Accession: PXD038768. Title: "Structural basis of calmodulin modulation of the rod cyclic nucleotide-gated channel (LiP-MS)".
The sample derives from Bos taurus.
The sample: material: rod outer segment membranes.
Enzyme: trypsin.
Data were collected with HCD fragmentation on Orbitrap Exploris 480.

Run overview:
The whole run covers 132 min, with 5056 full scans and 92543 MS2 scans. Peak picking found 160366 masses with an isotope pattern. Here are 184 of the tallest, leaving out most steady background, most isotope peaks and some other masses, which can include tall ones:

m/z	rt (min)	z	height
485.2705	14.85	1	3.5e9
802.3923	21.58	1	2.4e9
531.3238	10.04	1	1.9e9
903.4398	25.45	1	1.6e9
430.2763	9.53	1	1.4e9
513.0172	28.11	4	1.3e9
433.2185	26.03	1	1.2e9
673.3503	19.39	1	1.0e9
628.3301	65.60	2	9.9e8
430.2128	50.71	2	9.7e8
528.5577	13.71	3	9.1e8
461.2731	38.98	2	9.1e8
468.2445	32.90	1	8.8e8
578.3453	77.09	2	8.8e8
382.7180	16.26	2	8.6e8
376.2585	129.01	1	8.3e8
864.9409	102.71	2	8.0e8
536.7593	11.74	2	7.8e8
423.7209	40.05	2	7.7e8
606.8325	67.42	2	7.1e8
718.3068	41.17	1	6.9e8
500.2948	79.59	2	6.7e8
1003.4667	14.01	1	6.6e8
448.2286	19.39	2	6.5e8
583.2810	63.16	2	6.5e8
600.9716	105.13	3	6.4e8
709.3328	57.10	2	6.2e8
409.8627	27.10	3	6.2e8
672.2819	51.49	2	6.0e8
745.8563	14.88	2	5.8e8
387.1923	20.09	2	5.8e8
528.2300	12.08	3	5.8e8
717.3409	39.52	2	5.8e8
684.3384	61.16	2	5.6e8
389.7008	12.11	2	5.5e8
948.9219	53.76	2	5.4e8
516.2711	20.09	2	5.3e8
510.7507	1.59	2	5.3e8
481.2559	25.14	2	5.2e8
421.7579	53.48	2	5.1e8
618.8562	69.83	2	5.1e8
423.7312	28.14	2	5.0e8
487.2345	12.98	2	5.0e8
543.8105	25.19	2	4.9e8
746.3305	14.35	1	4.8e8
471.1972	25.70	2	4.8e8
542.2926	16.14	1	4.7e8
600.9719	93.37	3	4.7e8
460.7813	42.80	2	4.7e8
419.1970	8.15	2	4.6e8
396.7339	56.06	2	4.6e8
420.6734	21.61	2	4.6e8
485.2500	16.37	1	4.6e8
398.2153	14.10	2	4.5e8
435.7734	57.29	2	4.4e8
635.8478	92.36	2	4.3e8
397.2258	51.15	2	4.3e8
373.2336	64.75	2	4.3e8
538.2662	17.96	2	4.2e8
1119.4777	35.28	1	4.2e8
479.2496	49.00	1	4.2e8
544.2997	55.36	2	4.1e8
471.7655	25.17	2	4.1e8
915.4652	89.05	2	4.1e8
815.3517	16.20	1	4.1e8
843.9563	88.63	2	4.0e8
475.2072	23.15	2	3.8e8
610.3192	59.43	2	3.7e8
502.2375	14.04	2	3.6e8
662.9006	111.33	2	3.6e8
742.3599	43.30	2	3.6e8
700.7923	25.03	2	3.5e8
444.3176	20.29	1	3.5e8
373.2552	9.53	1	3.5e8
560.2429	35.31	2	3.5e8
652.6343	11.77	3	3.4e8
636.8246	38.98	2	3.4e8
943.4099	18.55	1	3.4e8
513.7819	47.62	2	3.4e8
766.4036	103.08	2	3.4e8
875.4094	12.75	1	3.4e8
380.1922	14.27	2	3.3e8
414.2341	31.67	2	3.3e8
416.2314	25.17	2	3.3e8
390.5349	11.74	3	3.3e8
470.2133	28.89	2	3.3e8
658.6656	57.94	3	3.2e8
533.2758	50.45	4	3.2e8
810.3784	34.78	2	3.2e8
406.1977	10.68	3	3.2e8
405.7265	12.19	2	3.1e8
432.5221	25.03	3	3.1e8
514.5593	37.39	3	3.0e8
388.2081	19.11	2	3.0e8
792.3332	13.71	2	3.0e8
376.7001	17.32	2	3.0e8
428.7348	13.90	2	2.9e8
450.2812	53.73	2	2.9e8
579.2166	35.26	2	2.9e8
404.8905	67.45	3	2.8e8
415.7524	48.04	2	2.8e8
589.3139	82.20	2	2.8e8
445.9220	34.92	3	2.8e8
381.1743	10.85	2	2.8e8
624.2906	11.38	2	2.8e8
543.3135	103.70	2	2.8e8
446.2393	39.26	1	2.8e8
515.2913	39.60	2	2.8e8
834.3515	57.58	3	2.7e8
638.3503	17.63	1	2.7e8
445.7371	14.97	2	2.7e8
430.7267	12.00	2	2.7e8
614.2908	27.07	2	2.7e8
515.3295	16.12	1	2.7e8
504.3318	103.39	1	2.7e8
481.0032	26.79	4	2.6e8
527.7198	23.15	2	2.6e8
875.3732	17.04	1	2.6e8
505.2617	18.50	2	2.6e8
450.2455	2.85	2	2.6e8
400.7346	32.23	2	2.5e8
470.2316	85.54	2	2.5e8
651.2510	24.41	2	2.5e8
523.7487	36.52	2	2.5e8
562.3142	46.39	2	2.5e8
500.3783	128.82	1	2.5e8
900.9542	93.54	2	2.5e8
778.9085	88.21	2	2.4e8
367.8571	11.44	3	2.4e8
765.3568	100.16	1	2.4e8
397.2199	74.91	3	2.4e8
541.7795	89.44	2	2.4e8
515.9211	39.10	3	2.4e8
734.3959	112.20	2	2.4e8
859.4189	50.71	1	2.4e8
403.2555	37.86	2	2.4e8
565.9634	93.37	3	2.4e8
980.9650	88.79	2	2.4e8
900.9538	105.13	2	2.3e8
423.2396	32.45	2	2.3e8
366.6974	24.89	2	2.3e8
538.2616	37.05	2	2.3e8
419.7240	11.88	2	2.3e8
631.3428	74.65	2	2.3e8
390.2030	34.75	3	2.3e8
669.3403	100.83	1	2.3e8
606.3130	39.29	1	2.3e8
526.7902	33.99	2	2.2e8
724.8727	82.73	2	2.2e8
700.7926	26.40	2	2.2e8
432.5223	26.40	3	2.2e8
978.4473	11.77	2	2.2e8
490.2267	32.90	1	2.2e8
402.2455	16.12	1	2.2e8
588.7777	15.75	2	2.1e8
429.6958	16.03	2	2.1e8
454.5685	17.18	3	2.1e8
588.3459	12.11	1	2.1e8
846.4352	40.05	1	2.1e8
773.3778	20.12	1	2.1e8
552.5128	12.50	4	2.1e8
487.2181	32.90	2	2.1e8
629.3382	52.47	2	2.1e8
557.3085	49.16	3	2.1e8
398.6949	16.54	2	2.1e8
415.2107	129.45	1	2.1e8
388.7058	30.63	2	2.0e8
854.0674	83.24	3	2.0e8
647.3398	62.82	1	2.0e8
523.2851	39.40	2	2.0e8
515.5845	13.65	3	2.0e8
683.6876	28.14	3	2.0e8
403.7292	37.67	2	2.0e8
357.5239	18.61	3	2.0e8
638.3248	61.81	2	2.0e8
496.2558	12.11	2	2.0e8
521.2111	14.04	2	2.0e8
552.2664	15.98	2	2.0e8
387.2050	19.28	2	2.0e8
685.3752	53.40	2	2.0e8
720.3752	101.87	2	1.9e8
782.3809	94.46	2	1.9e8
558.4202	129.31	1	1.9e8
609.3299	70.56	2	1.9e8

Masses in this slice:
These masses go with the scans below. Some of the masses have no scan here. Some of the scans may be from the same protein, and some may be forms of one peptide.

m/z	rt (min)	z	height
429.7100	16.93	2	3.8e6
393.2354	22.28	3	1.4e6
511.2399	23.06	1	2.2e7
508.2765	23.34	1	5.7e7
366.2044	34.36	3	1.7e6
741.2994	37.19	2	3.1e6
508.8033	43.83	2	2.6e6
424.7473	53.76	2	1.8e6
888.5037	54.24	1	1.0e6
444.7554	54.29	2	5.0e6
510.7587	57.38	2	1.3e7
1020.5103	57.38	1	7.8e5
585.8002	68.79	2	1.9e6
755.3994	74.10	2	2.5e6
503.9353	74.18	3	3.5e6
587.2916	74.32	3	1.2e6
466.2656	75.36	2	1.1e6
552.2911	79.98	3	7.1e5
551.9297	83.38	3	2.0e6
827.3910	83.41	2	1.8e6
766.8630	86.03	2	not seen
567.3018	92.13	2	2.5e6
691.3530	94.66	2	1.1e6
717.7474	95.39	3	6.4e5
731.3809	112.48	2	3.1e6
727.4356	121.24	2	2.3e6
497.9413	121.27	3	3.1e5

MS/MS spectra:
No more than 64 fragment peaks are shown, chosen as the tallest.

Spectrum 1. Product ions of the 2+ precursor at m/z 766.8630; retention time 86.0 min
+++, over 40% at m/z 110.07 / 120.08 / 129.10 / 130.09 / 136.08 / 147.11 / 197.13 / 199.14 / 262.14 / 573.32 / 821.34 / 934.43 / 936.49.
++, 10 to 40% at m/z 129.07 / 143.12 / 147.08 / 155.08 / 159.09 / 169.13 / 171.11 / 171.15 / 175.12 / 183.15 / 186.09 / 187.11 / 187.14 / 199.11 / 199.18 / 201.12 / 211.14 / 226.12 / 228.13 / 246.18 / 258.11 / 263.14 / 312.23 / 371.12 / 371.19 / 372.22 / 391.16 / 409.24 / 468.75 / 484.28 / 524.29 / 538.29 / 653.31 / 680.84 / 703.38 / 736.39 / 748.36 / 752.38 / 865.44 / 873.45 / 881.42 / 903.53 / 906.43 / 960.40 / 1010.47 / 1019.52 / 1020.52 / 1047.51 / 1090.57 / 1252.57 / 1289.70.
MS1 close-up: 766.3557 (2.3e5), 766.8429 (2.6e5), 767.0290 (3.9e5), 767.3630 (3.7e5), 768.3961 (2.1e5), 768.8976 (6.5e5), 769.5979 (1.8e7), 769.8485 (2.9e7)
Peak assignments:
imm H	110.07
imm F	120.08
y1-H2O	129.10
y1-NH3	130.09
imm Y	136.08
y1	147.11
imm W	159.09
y2	262.14
y5	573.32
y11++	680.84
y6	736.39
y7	873.45
b8	960.40
y8	1020.52
Interpretation: GDGPWFHYPTIDK (high)
From: NADH dehydrogenase [ubiquinone] 1 beta subcomplex subunit 5, mitochondrial (NDUFB5, Q02380)

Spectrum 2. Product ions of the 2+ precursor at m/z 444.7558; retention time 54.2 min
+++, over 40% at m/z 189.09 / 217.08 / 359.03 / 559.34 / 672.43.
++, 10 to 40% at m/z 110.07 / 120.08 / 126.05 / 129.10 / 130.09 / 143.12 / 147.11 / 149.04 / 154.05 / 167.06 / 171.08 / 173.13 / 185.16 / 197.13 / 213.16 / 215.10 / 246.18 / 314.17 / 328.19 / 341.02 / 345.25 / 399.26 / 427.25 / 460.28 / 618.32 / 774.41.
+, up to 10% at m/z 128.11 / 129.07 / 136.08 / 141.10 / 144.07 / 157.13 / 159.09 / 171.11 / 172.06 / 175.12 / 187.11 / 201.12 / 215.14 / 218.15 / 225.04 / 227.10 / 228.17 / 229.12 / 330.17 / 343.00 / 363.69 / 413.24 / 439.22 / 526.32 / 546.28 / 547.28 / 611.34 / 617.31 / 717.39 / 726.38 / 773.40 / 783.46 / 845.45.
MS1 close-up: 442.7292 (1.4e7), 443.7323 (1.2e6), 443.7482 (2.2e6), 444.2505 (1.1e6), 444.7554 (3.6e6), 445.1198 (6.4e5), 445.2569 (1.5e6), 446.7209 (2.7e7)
Peak assignments:
y1-H2O	129.10
y1-NH3	130.09
y1	147.11
a2	189.09
b2	217.08
y2-H2O	228.17
y2	246.18
int VDV	314.17
int IVD	328.19
b3	330.17
y3	345.25
int VDVV	413.24
int IVDV	427.25
y4	460.28
y5	559.34
y6	672.43
y7-H2O	783.46
Interpretation: SEIVDVVK (high)
From: Phospholipid-transporting ATPase IB (ATP8A2, C7EXK4)

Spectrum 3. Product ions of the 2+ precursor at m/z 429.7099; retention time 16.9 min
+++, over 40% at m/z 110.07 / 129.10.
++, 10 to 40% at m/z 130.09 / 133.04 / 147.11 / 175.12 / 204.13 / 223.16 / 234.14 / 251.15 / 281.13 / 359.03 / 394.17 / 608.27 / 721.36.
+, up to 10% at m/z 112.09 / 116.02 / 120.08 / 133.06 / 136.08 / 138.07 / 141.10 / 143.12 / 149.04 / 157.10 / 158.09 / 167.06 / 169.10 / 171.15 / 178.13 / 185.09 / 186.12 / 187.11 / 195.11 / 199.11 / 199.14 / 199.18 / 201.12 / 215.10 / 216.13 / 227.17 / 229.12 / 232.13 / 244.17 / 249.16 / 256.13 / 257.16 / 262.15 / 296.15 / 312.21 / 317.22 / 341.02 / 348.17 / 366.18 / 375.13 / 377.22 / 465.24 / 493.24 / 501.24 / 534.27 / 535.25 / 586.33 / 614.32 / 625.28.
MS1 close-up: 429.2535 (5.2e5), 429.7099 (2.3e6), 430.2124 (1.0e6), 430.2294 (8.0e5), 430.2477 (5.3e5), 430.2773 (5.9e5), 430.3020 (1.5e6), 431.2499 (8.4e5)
Peak assignments:
imm H	110.07
y1-H2O	129.10
y1-NH3	130.09
imm C(cam)	133.04
y1	147.11
int DV-CO	187.11
int ID-CO	201.12
int DV	215.10
y2-H2O	216.13
a2	223.16
int ID	229.12
y2	234.14
b2	251.15
b3-H2O	348.17
b3	366.18
int DVC[+57.0215]	375.13
y3	394.17
b4	465.24
y4	493.24
y5	608.27
b5	625.28
y6	721.36
Interpretation: HIDVC[+57.0215]SK (high)
From: Solute carrier family 12 member 6 (SLC12A6, F1N2X1)

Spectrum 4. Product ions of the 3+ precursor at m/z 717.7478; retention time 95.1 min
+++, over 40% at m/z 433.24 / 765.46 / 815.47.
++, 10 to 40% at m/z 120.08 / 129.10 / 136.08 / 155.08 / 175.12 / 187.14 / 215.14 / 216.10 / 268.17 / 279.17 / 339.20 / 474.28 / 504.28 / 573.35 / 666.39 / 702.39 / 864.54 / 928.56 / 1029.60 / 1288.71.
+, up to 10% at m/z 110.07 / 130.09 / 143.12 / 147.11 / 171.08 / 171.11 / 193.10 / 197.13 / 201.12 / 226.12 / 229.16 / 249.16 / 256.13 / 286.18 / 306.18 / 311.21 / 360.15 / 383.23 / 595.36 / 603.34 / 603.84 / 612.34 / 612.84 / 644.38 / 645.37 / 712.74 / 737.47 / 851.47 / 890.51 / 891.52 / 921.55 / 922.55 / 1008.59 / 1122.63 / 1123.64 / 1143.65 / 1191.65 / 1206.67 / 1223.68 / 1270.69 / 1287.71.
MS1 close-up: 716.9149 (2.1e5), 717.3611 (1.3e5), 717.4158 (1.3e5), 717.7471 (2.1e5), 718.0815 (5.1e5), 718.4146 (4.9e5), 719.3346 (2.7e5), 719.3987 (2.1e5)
Peak assignments:
y1	175.12
int GSNT	360.15
b7++	383.23
y4	474.28
y5	573.35
b5	595.36
b12-H2O++	603.34
b12-NH3++	603.84
b12++	612.34
b12++ isotope	612.84
b6	666.39
y6	702.39
a7	737.47
b7	765.46
y7	815.47
b8	864.54
b9	921.55
y8	928.56
b10	1008.59
y9	1029.60
b11	1122.63
b11 isotope	1123.64
y10	1143.65
b12-NH3	1206.67
b12	1223.68
y12-NH3	1270.69
y12	1287.71
y12 isotope	1288.71
Interpretation: DRLPLAVVGSNTIIEVNGKR (high)
From: Septin-7 (SEPTIN7, Q6Q137)

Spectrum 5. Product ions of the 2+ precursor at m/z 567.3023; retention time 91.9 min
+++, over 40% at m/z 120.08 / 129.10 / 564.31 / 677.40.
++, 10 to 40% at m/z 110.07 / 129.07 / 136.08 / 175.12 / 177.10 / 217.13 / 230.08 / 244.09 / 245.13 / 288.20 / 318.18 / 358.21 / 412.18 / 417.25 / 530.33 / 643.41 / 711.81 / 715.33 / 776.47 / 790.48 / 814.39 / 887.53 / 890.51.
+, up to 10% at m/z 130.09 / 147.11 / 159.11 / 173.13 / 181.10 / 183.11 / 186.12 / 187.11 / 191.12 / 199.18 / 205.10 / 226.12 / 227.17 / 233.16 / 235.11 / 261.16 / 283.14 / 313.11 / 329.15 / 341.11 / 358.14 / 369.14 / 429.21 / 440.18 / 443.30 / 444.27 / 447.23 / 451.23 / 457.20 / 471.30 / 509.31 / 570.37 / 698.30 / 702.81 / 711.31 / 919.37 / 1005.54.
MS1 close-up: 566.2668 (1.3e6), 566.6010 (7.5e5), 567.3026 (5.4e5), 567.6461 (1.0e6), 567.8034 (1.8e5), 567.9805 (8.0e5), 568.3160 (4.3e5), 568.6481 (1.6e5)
Peak assignments:
imm F	120.08
b2	129.07
int DN	230.08
int IF-CO	233.16
b3	244.09
int IF	261.16
y2	288.20
int DNV	329.15
b4-NH3	341.11
b4	358.14
y3	417.25
a5	429.21
b5-NH3	440.18
b5	457.20
y4	564.31
y5	677.40
y6	776.47
y7	890.51
y8	1005.54
Interpretation: GADNVIFERL (high)
From: Phospholipid-transporting ATPase IB (ATP8A2, C7EXK4)

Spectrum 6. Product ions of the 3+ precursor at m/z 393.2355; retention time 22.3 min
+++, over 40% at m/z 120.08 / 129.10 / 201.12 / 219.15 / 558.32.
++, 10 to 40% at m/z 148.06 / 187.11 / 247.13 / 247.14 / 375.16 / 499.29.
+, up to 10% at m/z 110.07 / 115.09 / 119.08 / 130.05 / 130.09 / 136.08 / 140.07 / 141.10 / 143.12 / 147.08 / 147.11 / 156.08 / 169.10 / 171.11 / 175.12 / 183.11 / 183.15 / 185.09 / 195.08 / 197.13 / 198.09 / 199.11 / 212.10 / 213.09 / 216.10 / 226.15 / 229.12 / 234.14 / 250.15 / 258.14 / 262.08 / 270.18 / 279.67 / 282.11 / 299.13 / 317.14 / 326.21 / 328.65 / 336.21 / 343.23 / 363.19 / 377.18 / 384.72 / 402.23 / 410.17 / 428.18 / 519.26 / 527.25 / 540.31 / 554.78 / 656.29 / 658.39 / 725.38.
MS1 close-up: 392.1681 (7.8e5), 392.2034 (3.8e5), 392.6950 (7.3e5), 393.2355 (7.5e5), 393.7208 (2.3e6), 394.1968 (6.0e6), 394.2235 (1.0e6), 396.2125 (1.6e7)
Peak assignments:
y1-H2O	129.10
y1-NH3	130.09
y1	147.11
y2	234.14
y5++	250.15
y7++	363.19
y4	402.23
y5	499.29
y7	725.38
Interpretation: KVPKPEPPASK (fairly high)
From: Receptor expression-enhancing protein 2 (REEP2, Q2KI30)

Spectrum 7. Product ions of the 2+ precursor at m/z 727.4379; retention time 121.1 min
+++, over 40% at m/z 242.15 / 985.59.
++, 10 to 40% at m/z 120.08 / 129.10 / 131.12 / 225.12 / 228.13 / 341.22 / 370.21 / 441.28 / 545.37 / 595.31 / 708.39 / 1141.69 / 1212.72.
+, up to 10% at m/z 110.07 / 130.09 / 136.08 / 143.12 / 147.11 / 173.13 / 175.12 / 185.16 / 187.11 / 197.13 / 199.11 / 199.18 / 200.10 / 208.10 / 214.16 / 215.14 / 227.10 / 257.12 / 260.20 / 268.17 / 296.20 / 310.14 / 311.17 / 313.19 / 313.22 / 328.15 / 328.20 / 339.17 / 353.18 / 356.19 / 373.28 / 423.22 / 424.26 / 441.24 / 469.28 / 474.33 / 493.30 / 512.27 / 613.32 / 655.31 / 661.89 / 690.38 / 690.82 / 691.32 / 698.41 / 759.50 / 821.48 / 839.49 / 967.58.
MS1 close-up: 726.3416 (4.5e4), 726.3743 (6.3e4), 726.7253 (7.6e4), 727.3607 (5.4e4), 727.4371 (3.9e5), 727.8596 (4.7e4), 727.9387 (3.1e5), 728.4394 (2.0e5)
Peak assignments:
y1-H2O	129.10
y1-NH3	130.09
y1	147.11
int VP	197.13
int PE-CO	199.11
int QA	200.10
a2	214.16
int TI	215.14
b2-NH3	225.12
int PE	227.10
int AGV	228.13
b2	242.15
int QAG	257.12
y2	260.20
int PET-H2O	310.14
b3	313.19
int PET	328.15
b4-NH3	353.18
int QAGV	356.19
b4	370.21
y3	373.28
int PETI	441.24
a5	441.28
b5	469.28
y4	474.33
y9++	493.30
int PETIA	512.27
y5	545.37
int PETIAT	613.32
y13-H2O++	661.89
y7	759.50
y9-H2O	967.58
y9	985.59
y11	1141.69
y12	1212.72
Interpretation: LQAGVPETIATLLK (high)
From: Phospholipid-transporting ATPase IB (ATP8A2, C7EXK4)

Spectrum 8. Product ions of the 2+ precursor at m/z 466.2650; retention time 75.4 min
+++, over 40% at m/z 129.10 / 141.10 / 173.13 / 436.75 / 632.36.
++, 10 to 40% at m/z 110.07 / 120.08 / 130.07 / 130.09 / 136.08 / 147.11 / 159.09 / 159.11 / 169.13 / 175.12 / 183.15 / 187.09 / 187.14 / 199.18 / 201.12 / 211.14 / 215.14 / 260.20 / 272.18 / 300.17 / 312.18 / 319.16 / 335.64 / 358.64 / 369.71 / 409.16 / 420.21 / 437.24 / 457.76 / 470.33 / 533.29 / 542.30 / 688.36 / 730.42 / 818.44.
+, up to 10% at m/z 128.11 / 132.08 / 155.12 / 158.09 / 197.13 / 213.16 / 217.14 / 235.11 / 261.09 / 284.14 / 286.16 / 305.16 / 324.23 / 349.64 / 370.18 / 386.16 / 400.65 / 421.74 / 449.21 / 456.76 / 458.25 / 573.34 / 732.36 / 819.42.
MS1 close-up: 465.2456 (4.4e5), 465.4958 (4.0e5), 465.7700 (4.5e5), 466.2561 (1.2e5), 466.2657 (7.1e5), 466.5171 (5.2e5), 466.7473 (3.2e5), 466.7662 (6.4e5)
Peak assignments:
y1-H2O	129.10
y1-NH3	130.09
y1	147.11
imm W	159.09
a2	272.18
b2	300.17
y3	319.16
y4	420.21
y5	533.29
y6	632.36
y7	818.44
Interpretation: IWVLTGDK (high)
From: Phospholipid-transporting ATPase IB (ATP8A2, C7EXK4)

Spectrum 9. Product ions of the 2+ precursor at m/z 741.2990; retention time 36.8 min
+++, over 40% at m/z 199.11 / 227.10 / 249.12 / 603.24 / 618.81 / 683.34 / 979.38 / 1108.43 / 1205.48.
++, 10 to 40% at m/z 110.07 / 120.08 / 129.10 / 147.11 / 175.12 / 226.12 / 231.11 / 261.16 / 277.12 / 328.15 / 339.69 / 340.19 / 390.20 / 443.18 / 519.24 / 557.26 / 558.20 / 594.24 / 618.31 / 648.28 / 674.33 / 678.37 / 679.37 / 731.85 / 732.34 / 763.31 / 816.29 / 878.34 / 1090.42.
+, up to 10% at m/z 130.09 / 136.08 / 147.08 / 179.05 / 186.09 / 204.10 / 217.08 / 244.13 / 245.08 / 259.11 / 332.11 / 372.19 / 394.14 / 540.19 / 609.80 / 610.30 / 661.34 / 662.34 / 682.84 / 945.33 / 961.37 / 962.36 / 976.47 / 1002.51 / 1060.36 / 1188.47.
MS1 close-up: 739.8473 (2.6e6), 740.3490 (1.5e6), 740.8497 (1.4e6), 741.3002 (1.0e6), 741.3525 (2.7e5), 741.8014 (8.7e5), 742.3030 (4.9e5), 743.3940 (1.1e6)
Peak assignments:
imm F	120.08
y1-H2O	129.10
y1-NH3	130.09
y1	147.11
int PE-CO	199.11
int TD	217.08
int PE	227.10
y2-NH3	244.13
int DE	245.08
a2	249.12
b2-H2O	259.11
y2	261.16
b2	277.12
int PET	328.15
int TDD	332.11
y3-H2O	372.19
y3	390.20
int PETD	443.18
y4	519.24
int PETDD	558.20
y10-H2O++	594.24
y10++	603.24
y5	648.28
y6	763.31
y7	878.34
y8-H2O	961.37
y8-NH3	962.36
y8	979.38
y9-H2O	1090.42
y9	1108.43
y10	1205.48
Interpretation: EFPETDDEEENK (high)
From: Septin-7 (SEPTIN7, Q6Q137)

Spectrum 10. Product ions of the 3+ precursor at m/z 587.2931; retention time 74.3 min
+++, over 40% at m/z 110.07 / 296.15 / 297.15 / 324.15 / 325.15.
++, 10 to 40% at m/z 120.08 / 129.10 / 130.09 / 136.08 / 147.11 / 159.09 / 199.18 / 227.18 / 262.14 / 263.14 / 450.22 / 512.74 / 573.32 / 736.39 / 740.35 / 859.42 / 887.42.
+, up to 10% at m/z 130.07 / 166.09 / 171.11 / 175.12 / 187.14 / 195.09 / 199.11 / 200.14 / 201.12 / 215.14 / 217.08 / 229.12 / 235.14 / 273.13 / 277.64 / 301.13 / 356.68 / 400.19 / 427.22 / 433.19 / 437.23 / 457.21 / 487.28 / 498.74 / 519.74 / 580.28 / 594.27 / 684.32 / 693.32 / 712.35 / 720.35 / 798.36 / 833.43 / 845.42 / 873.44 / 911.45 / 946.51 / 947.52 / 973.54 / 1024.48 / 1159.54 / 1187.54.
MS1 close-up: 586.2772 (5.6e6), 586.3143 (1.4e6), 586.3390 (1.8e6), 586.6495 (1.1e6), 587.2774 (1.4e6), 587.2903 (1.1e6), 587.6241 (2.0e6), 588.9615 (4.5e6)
Relative to scan 1, the neutral mass is about 227.15 Da heavier. Shared peaks include that scan's y1, y2, y5, y6 and y7. Shifted by that mass: scan 1's b8 to 1187.54 (b10 here).
Peak assignments:
imm H	110.07
imm F	120.08
y1-H2O	129.10
y1-NH3	130.09
imm Y	136.08
y1	147.11
imm W	159.09
y2	262.14
b6++	277.64
b4	400.19
int PTID	427.22
y7++	437.23
b5	457.21
b9++	512.74
y5	573.32
b10++	594.27
b12-H2O++	684.32
b12++	693.32
a7	712.35
y6	736.39
b7	740.35
a8	859.42
y7	873.44
b8	887.42
b9	1024.48
a10	1159.54
b10	1187.54
Interpretation: ARGDGPWFHYPTIDK (fairly high)
From: NADH dehydrogenase [ubiquinone] 1 beta subcomplex subunit 5, mitochondrial (NDUFB5, Q02380)

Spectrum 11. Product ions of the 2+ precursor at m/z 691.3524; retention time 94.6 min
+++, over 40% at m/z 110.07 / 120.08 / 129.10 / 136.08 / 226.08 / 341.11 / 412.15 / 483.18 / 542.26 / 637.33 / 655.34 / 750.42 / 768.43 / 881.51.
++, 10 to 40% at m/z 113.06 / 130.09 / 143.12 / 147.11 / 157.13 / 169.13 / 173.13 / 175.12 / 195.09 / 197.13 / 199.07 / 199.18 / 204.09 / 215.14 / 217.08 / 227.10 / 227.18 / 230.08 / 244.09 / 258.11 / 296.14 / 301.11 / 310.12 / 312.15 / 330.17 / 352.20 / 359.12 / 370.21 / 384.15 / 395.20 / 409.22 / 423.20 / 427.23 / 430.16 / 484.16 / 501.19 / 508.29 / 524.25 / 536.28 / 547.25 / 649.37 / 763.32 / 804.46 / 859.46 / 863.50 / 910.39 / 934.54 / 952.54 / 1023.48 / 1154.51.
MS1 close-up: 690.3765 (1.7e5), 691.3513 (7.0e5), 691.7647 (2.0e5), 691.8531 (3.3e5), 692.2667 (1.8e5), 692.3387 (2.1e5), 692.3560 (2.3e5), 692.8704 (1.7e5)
Peak assignments:
imm H	110.07
int GH	195.09
int LI-CO	199.18
y2-H2O	215.14
b2-H2O	226.08
int LI	227.18
int ND	230.08
b2	244.09
int DAA	258.11
int GHT	296.14
int NDA	301.11
int DGH	310.12
b3-H2O	341.11
y3-H2O	352.20
b3	359.12
y3	370.21
y4-H2O	409.22
b4-H2O	412.15
int IDGH	423.20
y4	427.23
b4	430.16
b5-H2O	483.18
b5-NH3	484.16
b5	501.19
y5-H2O	524.25
y5	542.26
y6-H2O	637.33
y6	655.34
y7-H2O	750.42
y7	768.43
y8-H2O	863.50
y8	881.51
y9-H2O	934.54
y9	952.54
Interpretation: ENDAALIIDGHTL (high)
From: Phospholipid-transporting ATPase IB (ATP8A2, C7EXK4)

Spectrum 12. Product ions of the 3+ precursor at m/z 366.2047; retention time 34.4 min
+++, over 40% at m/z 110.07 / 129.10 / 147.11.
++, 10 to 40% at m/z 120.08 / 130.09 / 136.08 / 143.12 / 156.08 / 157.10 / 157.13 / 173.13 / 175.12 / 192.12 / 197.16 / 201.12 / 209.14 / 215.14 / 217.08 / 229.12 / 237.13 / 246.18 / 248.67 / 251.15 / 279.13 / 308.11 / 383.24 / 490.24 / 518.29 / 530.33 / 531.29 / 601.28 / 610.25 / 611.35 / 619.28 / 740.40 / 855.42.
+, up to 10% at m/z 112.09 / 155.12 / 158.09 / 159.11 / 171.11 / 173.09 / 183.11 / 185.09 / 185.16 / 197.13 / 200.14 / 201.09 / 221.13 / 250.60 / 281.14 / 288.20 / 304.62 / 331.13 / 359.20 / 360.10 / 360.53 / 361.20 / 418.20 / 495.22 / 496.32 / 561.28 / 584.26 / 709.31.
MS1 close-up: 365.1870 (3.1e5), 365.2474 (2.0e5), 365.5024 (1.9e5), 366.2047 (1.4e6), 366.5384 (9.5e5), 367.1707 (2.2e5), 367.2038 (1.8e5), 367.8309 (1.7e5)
Peak assignments:
imm H	110.07
y1-H2O	129.10
y1-NH3	130.09
y1	147.11
y3++	192.12
y2	246.18
y4++	248.67
int DED	360.10
prec-NH3+++	360.53
y3	383.24
int EDLH	495.22
y4	496.32
b5-NH3	584.26
b5	601.28
y5	611.35
y6	740.40
y7	855.42
Interpretation: KLDEDLHVK (high)
From: Solute carrier family 12 member 6 (SLC12A6, F1N2X1)

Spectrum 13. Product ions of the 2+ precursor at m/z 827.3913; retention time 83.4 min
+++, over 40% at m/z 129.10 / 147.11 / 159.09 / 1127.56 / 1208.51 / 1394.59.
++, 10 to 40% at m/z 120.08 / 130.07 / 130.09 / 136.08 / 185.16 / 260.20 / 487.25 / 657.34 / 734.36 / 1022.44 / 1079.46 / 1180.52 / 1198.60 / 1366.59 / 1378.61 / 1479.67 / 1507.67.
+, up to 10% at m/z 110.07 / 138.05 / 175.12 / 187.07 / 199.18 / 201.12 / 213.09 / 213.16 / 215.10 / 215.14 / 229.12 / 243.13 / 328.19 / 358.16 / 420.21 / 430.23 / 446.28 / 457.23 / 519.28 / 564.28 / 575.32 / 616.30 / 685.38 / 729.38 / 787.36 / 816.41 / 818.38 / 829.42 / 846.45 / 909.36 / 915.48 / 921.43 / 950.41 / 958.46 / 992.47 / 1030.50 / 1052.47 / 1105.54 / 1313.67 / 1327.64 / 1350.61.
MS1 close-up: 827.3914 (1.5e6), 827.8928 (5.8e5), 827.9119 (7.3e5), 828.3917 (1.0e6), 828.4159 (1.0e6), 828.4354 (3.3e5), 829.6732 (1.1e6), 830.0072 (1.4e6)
Peak assignments:
y1-H2O	129.10
y1-NH3	130.09
imm Y	136.08
y1	147.11
imm W	159.09
b2	187.07
int LS	201.12
int DL	229.12
y2	260.20
y3	446.28
y4	575.32
y11++	734.36
b7	787.36
prec-H2O++	818.38
b8	950.41
b9	1079.46
a10	1180.52
b10	1208.51
a11	1366.59
b11	1394.59
a12	1479.67
b12	1507.67
Interpretation: ADLSERDYEEWLK (high)
From: Phospholipid-transporting ATPase IB (ATP8A2, C7EXK4)

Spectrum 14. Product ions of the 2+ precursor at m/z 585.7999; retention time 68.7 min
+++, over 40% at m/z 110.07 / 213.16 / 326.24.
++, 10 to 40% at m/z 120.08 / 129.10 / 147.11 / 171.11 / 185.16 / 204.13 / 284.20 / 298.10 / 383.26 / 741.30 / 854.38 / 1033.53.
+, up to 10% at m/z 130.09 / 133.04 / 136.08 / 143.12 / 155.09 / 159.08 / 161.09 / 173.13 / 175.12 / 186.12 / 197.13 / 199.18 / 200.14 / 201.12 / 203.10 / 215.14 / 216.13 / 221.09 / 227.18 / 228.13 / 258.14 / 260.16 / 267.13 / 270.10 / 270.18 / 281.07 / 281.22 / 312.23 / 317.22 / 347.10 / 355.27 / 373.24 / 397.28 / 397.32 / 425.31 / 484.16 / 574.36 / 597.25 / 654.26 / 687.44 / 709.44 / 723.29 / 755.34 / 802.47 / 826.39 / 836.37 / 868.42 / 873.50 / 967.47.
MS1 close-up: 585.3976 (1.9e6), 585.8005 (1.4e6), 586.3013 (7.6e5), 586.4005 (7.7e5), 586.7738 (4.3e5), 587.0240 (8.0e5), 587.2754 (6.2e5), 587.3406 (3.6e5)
Peak assignments:
imm H	110.07
y1-H2O	129.10
y1-NH3	130.09
imm C(cam)	133.04
y1	147.11
y2-H2O	186.12
y2	204.13
int LGS	258.14
a2	270.10
int LLG	284.20
b2	298.10
y3	317.22
int C[+57.0215]AD	347.10
b4	484.16
y6	574.36
b5	597.25
b6	654.26
y7	687.44
b7-H2O	723.29
b7	741.30
y8	802.47
a8	826.39
b8-H2O	836.37
b8	854.38
y9	873.50
b9	967.47
y10	1033.53
Interpretation: HC[+57.0215]ADLGSLLGK (high)
From: Phospholipid-transporting ATPase IB (ATP8A2, C7EXK4)

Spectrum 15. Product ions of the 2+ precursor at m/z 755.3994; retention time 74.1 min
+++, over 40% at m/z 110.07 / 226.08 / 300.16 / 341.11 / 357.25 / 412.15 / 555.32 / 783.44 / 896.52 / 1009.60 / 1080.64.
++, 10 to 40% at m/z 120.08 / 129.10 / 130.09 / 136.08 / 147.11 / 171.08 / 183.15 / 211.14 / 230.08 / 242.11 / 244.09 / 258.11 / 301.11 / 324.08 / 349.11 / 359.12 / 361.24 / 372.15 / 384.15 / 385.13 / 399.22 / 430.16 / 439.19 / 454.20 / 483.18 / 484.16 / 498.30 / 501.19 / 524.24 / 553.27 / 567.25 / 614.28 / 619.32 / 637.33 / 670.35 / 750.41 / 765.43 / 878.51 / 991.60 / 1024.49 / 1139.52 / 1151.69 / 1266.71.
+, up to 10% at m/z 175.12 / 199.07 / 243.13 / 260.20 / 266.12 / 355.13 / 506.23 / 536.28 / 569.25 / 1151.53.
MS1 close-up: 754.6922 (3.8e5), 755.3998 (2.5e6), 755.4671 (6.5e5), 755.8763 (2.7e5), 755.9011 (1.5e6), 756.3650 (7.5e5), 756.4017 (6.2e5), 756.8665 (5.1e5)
Against scan 11, the neutral mass is about 128.09 Da heavier. The peaks in common include that scan's b2, b3, b4 and b5. Shifted by that mass: scan 11's y3 to 498.30 (y4 here), y4 to 555.32 (y5 here), y5 to 670.35 (y6 here), y6 to 783.44 (y7 here), y7 to 896.52 (y8 here).
Peak assignments:
imm H	110.07
y1-H2O	129.10
y1-NH3	130.09
y1	147.11
b2-H2O	226.08
int ND	230.08
b2	244.09
int DAA	258.11
y2	260.20
int NDA	301.11
b3-H2O	341.11
b3	359.12
y3	361.24
int NDAA	372.15
int IIDG	399.22
b4-H2O	412.15
b4	430.16
b5-H2O	483.18
b5-NH3	484.16
y4	498.30
b5	501.19
y5	555.32
b6	614.28
y6	670.35
y7-H2O	765.43
y7	783.44
y8-H2O	878.51
y8	896.52
y9-H2O	991.60
y9	1009.60
y10	1080.64
y12	1266.71
Interpretation: ENDAALIIDGHTLK (high)
From: Phospholipid-transporting ATPase IB (ATP8A2, C7EXK4)

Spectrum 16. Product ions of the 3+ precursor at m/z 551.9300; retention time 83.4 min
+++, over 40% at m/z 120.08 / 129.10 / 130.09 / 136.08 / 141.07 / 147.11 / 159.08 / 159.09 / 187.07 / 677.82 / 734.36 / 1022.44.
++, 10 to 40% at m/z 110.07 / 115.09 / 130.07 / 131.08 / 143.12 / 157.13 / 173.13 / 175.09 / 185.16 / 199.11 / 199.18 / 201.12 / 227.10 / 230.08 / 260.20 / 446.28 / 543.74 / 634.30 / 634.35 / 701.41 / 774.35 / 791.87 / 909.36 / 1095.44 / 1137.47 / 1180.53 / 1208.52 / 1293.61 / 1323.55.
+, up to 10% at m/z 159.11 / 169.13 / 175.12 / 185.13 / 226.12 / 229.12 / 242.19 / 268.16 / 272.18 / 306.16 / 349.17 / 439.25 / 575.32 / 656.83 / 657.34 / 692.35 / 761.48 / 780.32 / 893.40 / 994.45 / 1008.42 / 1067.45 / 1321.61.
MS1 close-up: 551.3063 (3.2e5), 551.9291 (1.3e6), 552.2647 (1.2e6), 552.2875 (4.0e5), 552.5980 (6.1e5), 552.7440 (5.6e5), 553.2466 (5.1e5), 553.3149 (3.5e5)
Same neutral mass as scan 13, in a different charge state and at about the same time. Recurring here: scan 13's b2, y1, y2, y3, y4 and y11++.
Peak assignments:
y1-H2O	129.10
y1-NH3	130.09
imm Y	136.08
y1	147.11
a2	159.08
imm W	159.09
int LS-CO	173.13
b2	187.07
int LS	201.12
int DL	229.12
y2-H2O	242.19
y2	260.20
y3	446.28
y4	575.32
y9++	634.30
y10++	677.82
y11++	734.36
y12++	791.87
Interpretation: ADLSERDYEEWLK (high)
From: Phospholipid-transporting ATPase IB (ATP8A2, C7EXK4)

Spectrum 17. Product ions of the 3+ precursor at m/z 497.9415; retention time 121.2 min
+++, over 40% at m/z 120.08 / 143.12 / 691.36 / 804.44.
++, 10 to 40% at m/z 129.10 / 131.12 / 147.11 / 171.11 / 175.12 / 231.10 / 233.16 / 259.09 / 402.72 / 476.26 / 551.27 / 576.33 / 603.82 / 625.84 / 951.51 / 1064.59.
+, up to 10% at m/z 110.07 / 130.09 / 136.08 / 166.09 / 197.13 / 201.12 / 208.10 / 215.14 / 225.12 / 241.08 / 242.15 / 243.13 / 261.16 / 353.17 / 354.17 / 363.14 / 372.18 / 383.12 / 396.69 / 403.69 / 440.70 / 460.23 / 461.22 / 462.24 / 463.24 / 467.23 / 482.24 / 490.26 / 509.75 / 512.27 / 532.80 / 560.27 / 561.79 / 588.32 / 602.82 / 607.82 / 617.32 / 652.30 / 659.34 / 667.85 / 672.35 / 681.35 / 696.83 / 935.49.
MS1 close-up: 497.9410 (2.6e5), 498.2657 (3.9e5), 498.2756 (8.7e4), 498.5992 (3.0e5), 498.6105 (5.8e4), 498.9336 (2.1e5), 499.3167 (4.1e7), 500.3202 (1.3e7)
Peak assignments:
y1-H2O	129.10
y1-NH3	130.09
y1	147.11
b2-NH3	225.12
b2	242.15
y9++	512.27
y12-NH3++	617.32
y12++	625.84
y13-NH3++	681.35
Interpretation: LQAGVPETIATLLK + a calcium ion in place of two protons (+37.947 Da) (site open) (low)
From: Phospholipid-transporting ATPase IB (ATP8A2, C7EXK4), if the peptide is right

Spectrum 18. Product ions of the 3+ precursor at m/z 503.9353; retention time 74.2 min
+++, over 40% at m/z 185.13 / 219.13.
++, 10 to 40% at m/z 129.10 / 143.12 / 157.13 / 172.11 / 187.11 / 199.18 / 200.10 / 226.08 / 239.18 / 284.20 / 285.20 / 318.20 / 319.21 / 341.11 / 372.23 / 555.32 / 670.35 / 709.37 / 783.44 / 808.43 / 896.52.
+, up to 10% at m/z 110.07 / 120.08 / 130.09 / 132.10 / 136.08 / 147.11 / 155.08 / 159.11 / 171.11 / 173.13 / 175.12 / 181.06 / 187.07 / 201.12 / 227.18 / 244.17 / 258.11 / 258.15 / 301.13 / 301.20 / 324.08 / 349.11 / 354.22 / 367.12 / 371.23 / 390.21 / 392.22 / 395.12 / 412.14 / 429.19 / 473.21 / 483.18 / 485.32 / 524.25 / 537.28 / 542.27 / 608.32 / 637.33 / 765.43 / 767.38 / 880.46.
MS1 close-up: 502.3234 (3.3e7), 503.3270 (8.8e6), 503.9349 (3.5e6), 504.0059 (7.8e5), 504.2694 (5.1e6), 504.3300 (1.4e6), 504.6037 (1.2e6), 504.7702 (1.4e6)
The same neutral mass as scan 15, at another charge and at about the same time. The peaks in common include that scan's y1, y5, y6, y7 and y8.
Peak assignments:
imm H	110.07
y1-H2O	129.10
y1-NH3	130.09
y1	147.11
b2-H2O	226.08
b3-H2O	341.11
y7++	392.22
b4-H2O	412.14
b5-H2O	483.18
y5	555.32
y6	670.35
y7-H2O	765.43
y7	783.44
y8	896.52
Interpretation: ENDAALIIDGHTLK (fairly high)
From: Phospholipid-transporting ATPase IB (ATP8A2, C7EXK4)

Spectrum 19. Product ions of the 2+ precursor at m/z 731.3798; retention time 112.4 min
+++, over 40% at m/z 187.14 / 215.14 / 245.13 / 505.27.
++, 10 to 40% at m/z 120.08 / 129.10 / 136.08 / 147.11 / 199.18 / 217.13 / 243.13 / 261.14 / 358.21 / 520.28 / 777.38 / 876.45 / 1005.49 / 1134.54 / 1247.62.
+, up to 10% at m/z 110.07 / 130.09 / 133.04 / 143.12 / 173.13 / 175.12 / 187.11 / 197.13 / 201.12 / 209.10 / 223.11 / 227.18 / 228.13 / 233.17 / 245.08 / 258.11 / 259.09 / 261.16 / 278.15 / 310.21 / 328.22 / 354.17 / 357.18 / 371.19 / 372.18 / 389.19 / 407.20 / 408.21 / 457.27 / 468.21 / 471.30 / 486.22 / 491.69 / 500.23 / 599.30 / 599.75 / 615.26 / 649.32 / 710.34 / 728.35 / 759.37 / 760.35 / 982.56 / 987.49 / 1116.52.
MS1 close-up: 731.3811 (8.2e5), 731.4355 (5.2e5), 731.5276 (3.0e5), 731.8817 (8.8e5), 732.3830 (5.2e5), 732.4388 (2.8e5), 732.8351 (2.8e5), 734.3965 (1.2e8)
Peak assignments:
y1-H2O	129.10
y1-NH3	130.09
y1	147.11
a2	187.14
b2-H2O	197.13
int LL-CO	199.18
b2	215.14
int LL	227.18
int VQ	228.13
int LE	243.13
int QE	258.11
int EE	259.09
y2	278.15
b3-H2O	310.21
b3	328.22
int LEE-H2O	354.17
int EVQ	357.18
int QEL	371.19
int LEE	372.18
y3-H2O	389.19
y3	407.20
b4	457.27
int EEVQ	486.22
int QELE	500.23
y4	520.28
y5	649.32
y6-H2O	759.37
y6-NH3	760.35
y6	777.38
y7	876.45
y8-H2O	987.49
y8	1005.49
y9-H2O	1116.52
y9	1134.54
y10	1247.62
Interpretation: TLLEEVQELEMK (high)
From: Phospholipid-transporting ATPase IB (ATP8A2, C7EXK4)

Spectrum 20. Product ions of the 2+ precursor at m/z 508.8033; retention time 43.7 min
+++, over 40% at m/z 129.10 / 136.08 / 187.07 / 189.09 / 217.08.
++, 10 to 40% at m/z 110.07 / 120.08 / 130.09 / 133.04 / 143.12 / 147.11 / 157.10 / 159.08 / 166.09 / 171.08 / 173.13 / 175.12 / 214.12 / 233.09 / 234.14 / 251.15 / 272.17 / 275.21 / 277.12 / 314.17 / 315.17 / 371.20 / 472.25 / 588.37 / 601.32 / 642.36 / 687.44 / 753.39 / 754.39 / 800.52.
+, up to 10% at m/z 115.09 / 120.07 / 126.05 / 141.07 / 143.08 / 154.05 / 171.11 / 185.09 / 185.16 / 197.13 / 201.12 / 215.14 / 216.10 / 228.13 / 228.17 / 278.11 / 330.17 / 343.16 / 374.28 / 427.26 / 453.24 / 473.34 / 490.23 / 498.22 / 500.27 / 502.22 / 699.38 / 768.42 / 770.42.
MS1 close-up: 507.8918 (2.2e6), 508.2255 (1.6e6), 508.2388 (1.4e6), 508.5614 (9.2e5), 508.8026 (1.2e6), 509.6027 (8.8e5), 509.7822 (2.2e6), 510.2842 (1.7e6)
Compared with scan 2, the neutral mass is about 128.09 Da heavier. The peaks in common include scan 2's b2, b3 and y1. Moved by the same mass: scan 2's y2 to 374.28 (y3 here), y3 to 473.34 (y4 here), y4 to 588.37 (y5 here), y5 to 687.44 (y6 here), y6 to 800.52 (y7 here).
Peak assignments:
y1-H2O	129.10
y1-NH3	130.09
y1	147.11
a2	189.09
b2	217.08
y2	275.21
int VDV	314.17
b3	330.17
y3	374.28
int IVDV	427.26
y4	473.34
y5	588.37
y6	687.44
y7	800.52
Interpretation: SEIVDVVKK (high)
From: Phospholipid-transporting ATPase IB (ATP8A2, C7EXK4)
Apparently also in the isolation window: YNTDC[+57.0215]VQGLTHSK/3 at m/z 508.24, with y2 234.14, b2 278.11, y3 371.20, y4 472.25, y6 642.36, y7 770.42

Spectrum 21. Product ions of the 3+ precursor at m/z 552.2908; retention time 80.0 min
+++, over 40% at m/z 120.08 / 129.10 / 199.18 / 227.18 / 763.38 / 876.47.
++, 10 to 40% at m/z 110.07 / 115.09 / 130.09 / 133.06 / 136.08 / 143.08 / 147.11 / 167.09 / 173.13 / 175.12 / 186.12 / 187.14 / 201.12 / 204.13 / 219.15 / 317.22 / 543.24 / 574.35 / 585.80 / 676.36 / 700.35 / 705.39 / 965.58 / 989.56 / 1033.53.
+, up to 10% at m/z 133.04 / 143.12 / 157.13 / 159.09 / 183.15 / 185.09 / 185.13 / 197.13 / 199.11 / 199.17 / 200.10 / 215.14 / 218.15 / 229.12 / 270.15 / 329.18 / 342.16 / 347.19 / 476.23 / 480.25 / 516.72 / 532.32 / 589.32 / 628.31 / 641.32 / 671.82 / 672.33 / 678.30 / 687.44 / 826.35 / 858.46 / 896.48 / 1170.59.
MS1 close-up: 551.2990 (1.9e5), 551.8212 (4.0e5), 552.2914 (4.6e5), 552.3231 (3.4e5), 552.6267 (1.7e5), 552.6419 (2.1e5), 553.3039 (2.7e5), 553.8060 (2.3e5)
Relative to scan 14, the neutral mass is about 484.27 Da heavier. Recurring here: that scan's y1, y2, y3, y6, y7 and y10.
Peak assignments:
imm H	110.07
a2	115.09
y1-H2O	129.10
y1-NH3	130.09
imm C(cam)	133.04
b2	143.08
y1	147.11
y2-H2O	186.12
y2	204.13
y3	317.22
y6	574.35
y11++	585.80
y12-NH3++	641.32
y7	687.44
y13++	700.35
y10	1033.53
y11	1170.59
Interpretation: AAITQHC[+57.0215]ADLGSLLGK (high)
From: Phospholipid-transporting ATPase IB (ATP8A2, C7EXK4)
Apparently also in the isolation window: LLLSSLEEAK/2 at m/z 551.82, with y2 218.15, b2 227.18, y3 347.19, y4 476.23, y5 589.32, y7 763.38, y8 876.47

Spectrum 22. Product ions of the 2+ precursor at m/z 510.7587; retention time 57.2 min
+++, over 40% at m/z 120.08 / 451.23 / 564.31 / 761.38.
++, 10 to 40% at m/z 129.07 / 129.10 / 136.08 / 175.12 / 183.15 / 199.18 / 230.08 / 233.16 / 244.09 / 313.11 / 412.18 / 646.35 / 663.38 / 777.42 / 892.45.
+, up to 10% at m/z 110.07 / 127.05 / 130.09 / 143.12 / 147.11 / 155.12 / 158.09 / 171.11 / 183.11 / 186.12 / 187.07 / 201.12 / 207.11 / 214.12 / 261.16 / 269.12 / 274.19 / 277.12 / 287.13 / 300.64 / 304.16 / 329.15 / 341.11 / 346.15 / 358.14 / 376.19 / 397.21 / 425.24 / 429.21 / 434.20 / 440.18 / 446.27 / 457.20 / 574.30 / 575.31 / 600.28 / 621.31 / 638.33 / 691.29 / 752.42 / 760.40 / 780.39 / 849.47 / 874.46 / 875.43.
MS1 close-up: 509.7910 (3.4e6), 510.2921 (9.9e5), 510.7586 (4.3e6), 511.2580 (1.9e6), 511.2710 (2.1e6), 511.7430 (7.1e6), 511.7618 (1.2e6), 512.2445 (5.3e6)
Relative to scan 5, this peptide measures about 113.09 Da lighter. Recurring here: scan 5's b2, b3, b4 and b5. Shifted by that mass: that scan's y2 to 175.12 (y1 here), y3 to 304.16 (y2 here), y4 to 451.23 (y3 here), y5 to 564.31 (y4 here), y6 to 663.38 (y5 here).
Peak assignments:
imm F	120.08
b2	129.07
y1-NH3	158.09
y1	175.12
int NV-CO	186.12
int AD	187.07
int NV	214.12
int DN	230.08
int IF-CO	233.16
b3	244.09
int IF	261.16
int FE	277.12
y2-NH3	287.13
y2	304.16
int DNV	329.15
b4-NH3	341.11
b4	358.14
a5	429.21
y3-NH3	434.20
b5-NH3	440.18
y3	451.23
b5	457.20
y4	564.31
y5-NH3	646.35
y5	663.38
y6-NH3	760.40
y6	777.42
y7-NH3	875.43
y7	892.45
Interpretation: GADNVIFER (high)
From: Phospholipid-transporting ATPase IB (ATP8A2, C7EXK4)

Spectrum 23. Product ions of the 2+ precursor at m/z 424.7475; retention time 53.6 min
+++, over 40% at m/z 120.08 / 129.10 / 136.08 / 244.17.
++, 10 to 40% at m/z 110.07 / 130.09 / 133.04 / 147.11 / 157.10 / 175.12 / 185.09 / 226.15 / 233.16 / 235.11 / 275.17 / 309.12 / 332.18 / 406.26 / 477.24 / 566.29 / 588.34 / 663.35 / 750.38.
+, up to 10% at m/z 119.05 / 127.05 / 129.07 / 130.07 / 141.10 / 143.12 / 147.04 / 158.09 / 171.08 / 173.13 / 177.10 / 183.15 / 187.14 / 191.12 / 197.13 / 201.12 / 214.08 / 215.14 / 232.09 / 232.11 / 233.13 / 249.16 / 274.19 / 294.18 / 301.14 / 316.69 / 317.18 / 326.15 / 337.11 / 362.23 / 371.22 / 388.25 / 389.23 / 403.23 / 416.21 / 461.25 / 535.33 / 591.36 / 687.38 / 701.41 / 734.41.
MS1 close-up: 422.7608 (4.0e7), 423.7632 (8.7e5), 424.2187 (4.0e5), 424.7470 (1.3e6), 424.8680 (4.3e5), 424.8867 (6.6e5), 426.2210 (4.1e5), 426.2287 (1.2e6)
Peak assignments: -
Interpretation: unknown

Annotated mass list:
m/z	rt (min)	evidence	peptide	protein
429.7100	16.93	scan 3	HIDVC[+57.0215]SK	SLC12A6
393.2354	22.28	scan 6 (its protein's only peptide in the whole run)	KVPKPEPPASK	REEP2 (rests on one peptide)
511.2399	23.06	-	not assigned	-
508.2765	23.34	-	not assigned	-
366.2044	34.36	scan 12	KLDEDLHVK	SLC12A6
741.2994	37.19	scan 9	EFPETDDEEENK	SEPTIN7
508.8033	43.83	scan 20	SEIVDVVKK	ATP8A2
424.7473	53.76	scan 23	not assigned	-
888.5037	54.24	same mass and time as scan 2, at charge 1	SEIVDVVK	ATP8A2
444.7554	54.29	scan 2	SEIVDVVK	ATP8A2
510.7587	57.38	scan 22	GADNVIFER	ATP8A2
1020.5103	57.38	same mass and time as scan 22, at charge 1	GADNVIFER	ATP8A2
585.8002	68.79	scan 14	HC[+57.0215]ADLGSLLGK	ATP8A2
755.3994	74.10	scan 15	ENDAALIIDGHTLK	ATP8A2
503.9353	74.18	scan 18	ENDAALIIDGHTLK	ATP8A2
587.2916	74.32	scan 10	ARGDGPWFHYPTIDK	NDUFB5
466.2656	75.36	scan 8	IWVLTGDK	ATP8A2
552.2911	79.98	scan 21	AAITQHC[+57.0215]ADLGSLLGK	ATP8A2
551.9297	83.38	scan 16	ADLSERDYEEWLK	ATP8A2
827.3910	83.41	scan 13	ADLSERDYEEWLK	ATP8A2
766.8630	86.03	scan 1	GDGPWFHYPTIDK	NDUFB5
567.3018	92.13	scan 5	GADNVIFERL	ATP8A2
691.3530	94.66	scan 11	ENDAALIIDGHTL	ATP8A2
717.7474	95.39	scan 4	DRLPLAVVGSNTIIEVNGKR	SEPTIN7
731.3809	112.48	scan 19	TLLEEVQELEMK	ATP8A2
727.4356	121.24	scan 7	LQAGVPETIATLLK	ATP8A2
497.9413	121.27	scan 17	LQAGVPETIATLLK + a calcium ion in place of two protons (+37.947 Da) (site open) (only a guess)	ATP8A2, if the peptide is right

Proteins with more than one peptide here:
- Scans 1 and 10: 2 peptides of NADH dehydrogenase [ubiquinone] 1 beta subcomplex subunit 5, mitochondrial (NDUFB5, Q02380). These scans cover residues 162-176 of its 189 residues.
- Scans 2, 5, 7, 8, 11, 13, 14, 15, 16, 18, 19, 20, 21 and 22: 12 peptides of Phospholipid-transporting ATPase IB (ATP8A2, C7EXK4). These scans cover residues 553-562, 592-604, 643-656, 661-668, 701-730, 762-770 and 1059-1070 of its 1148 residues. Scan 17 may belong here too.
- Scans 3 and 12: 2 peptides of Solute carrier family 12 member 6 (SLC12A6, F1N2X1). These scans cover residues 386-392 and 764-772 of its 1150 residues.
- Scans 4 and 9: 2 peptides of Septin-7 (SEPTIN7, Q6Q137). These scans cover residues 224-235 and 242-261 of its 437 residues.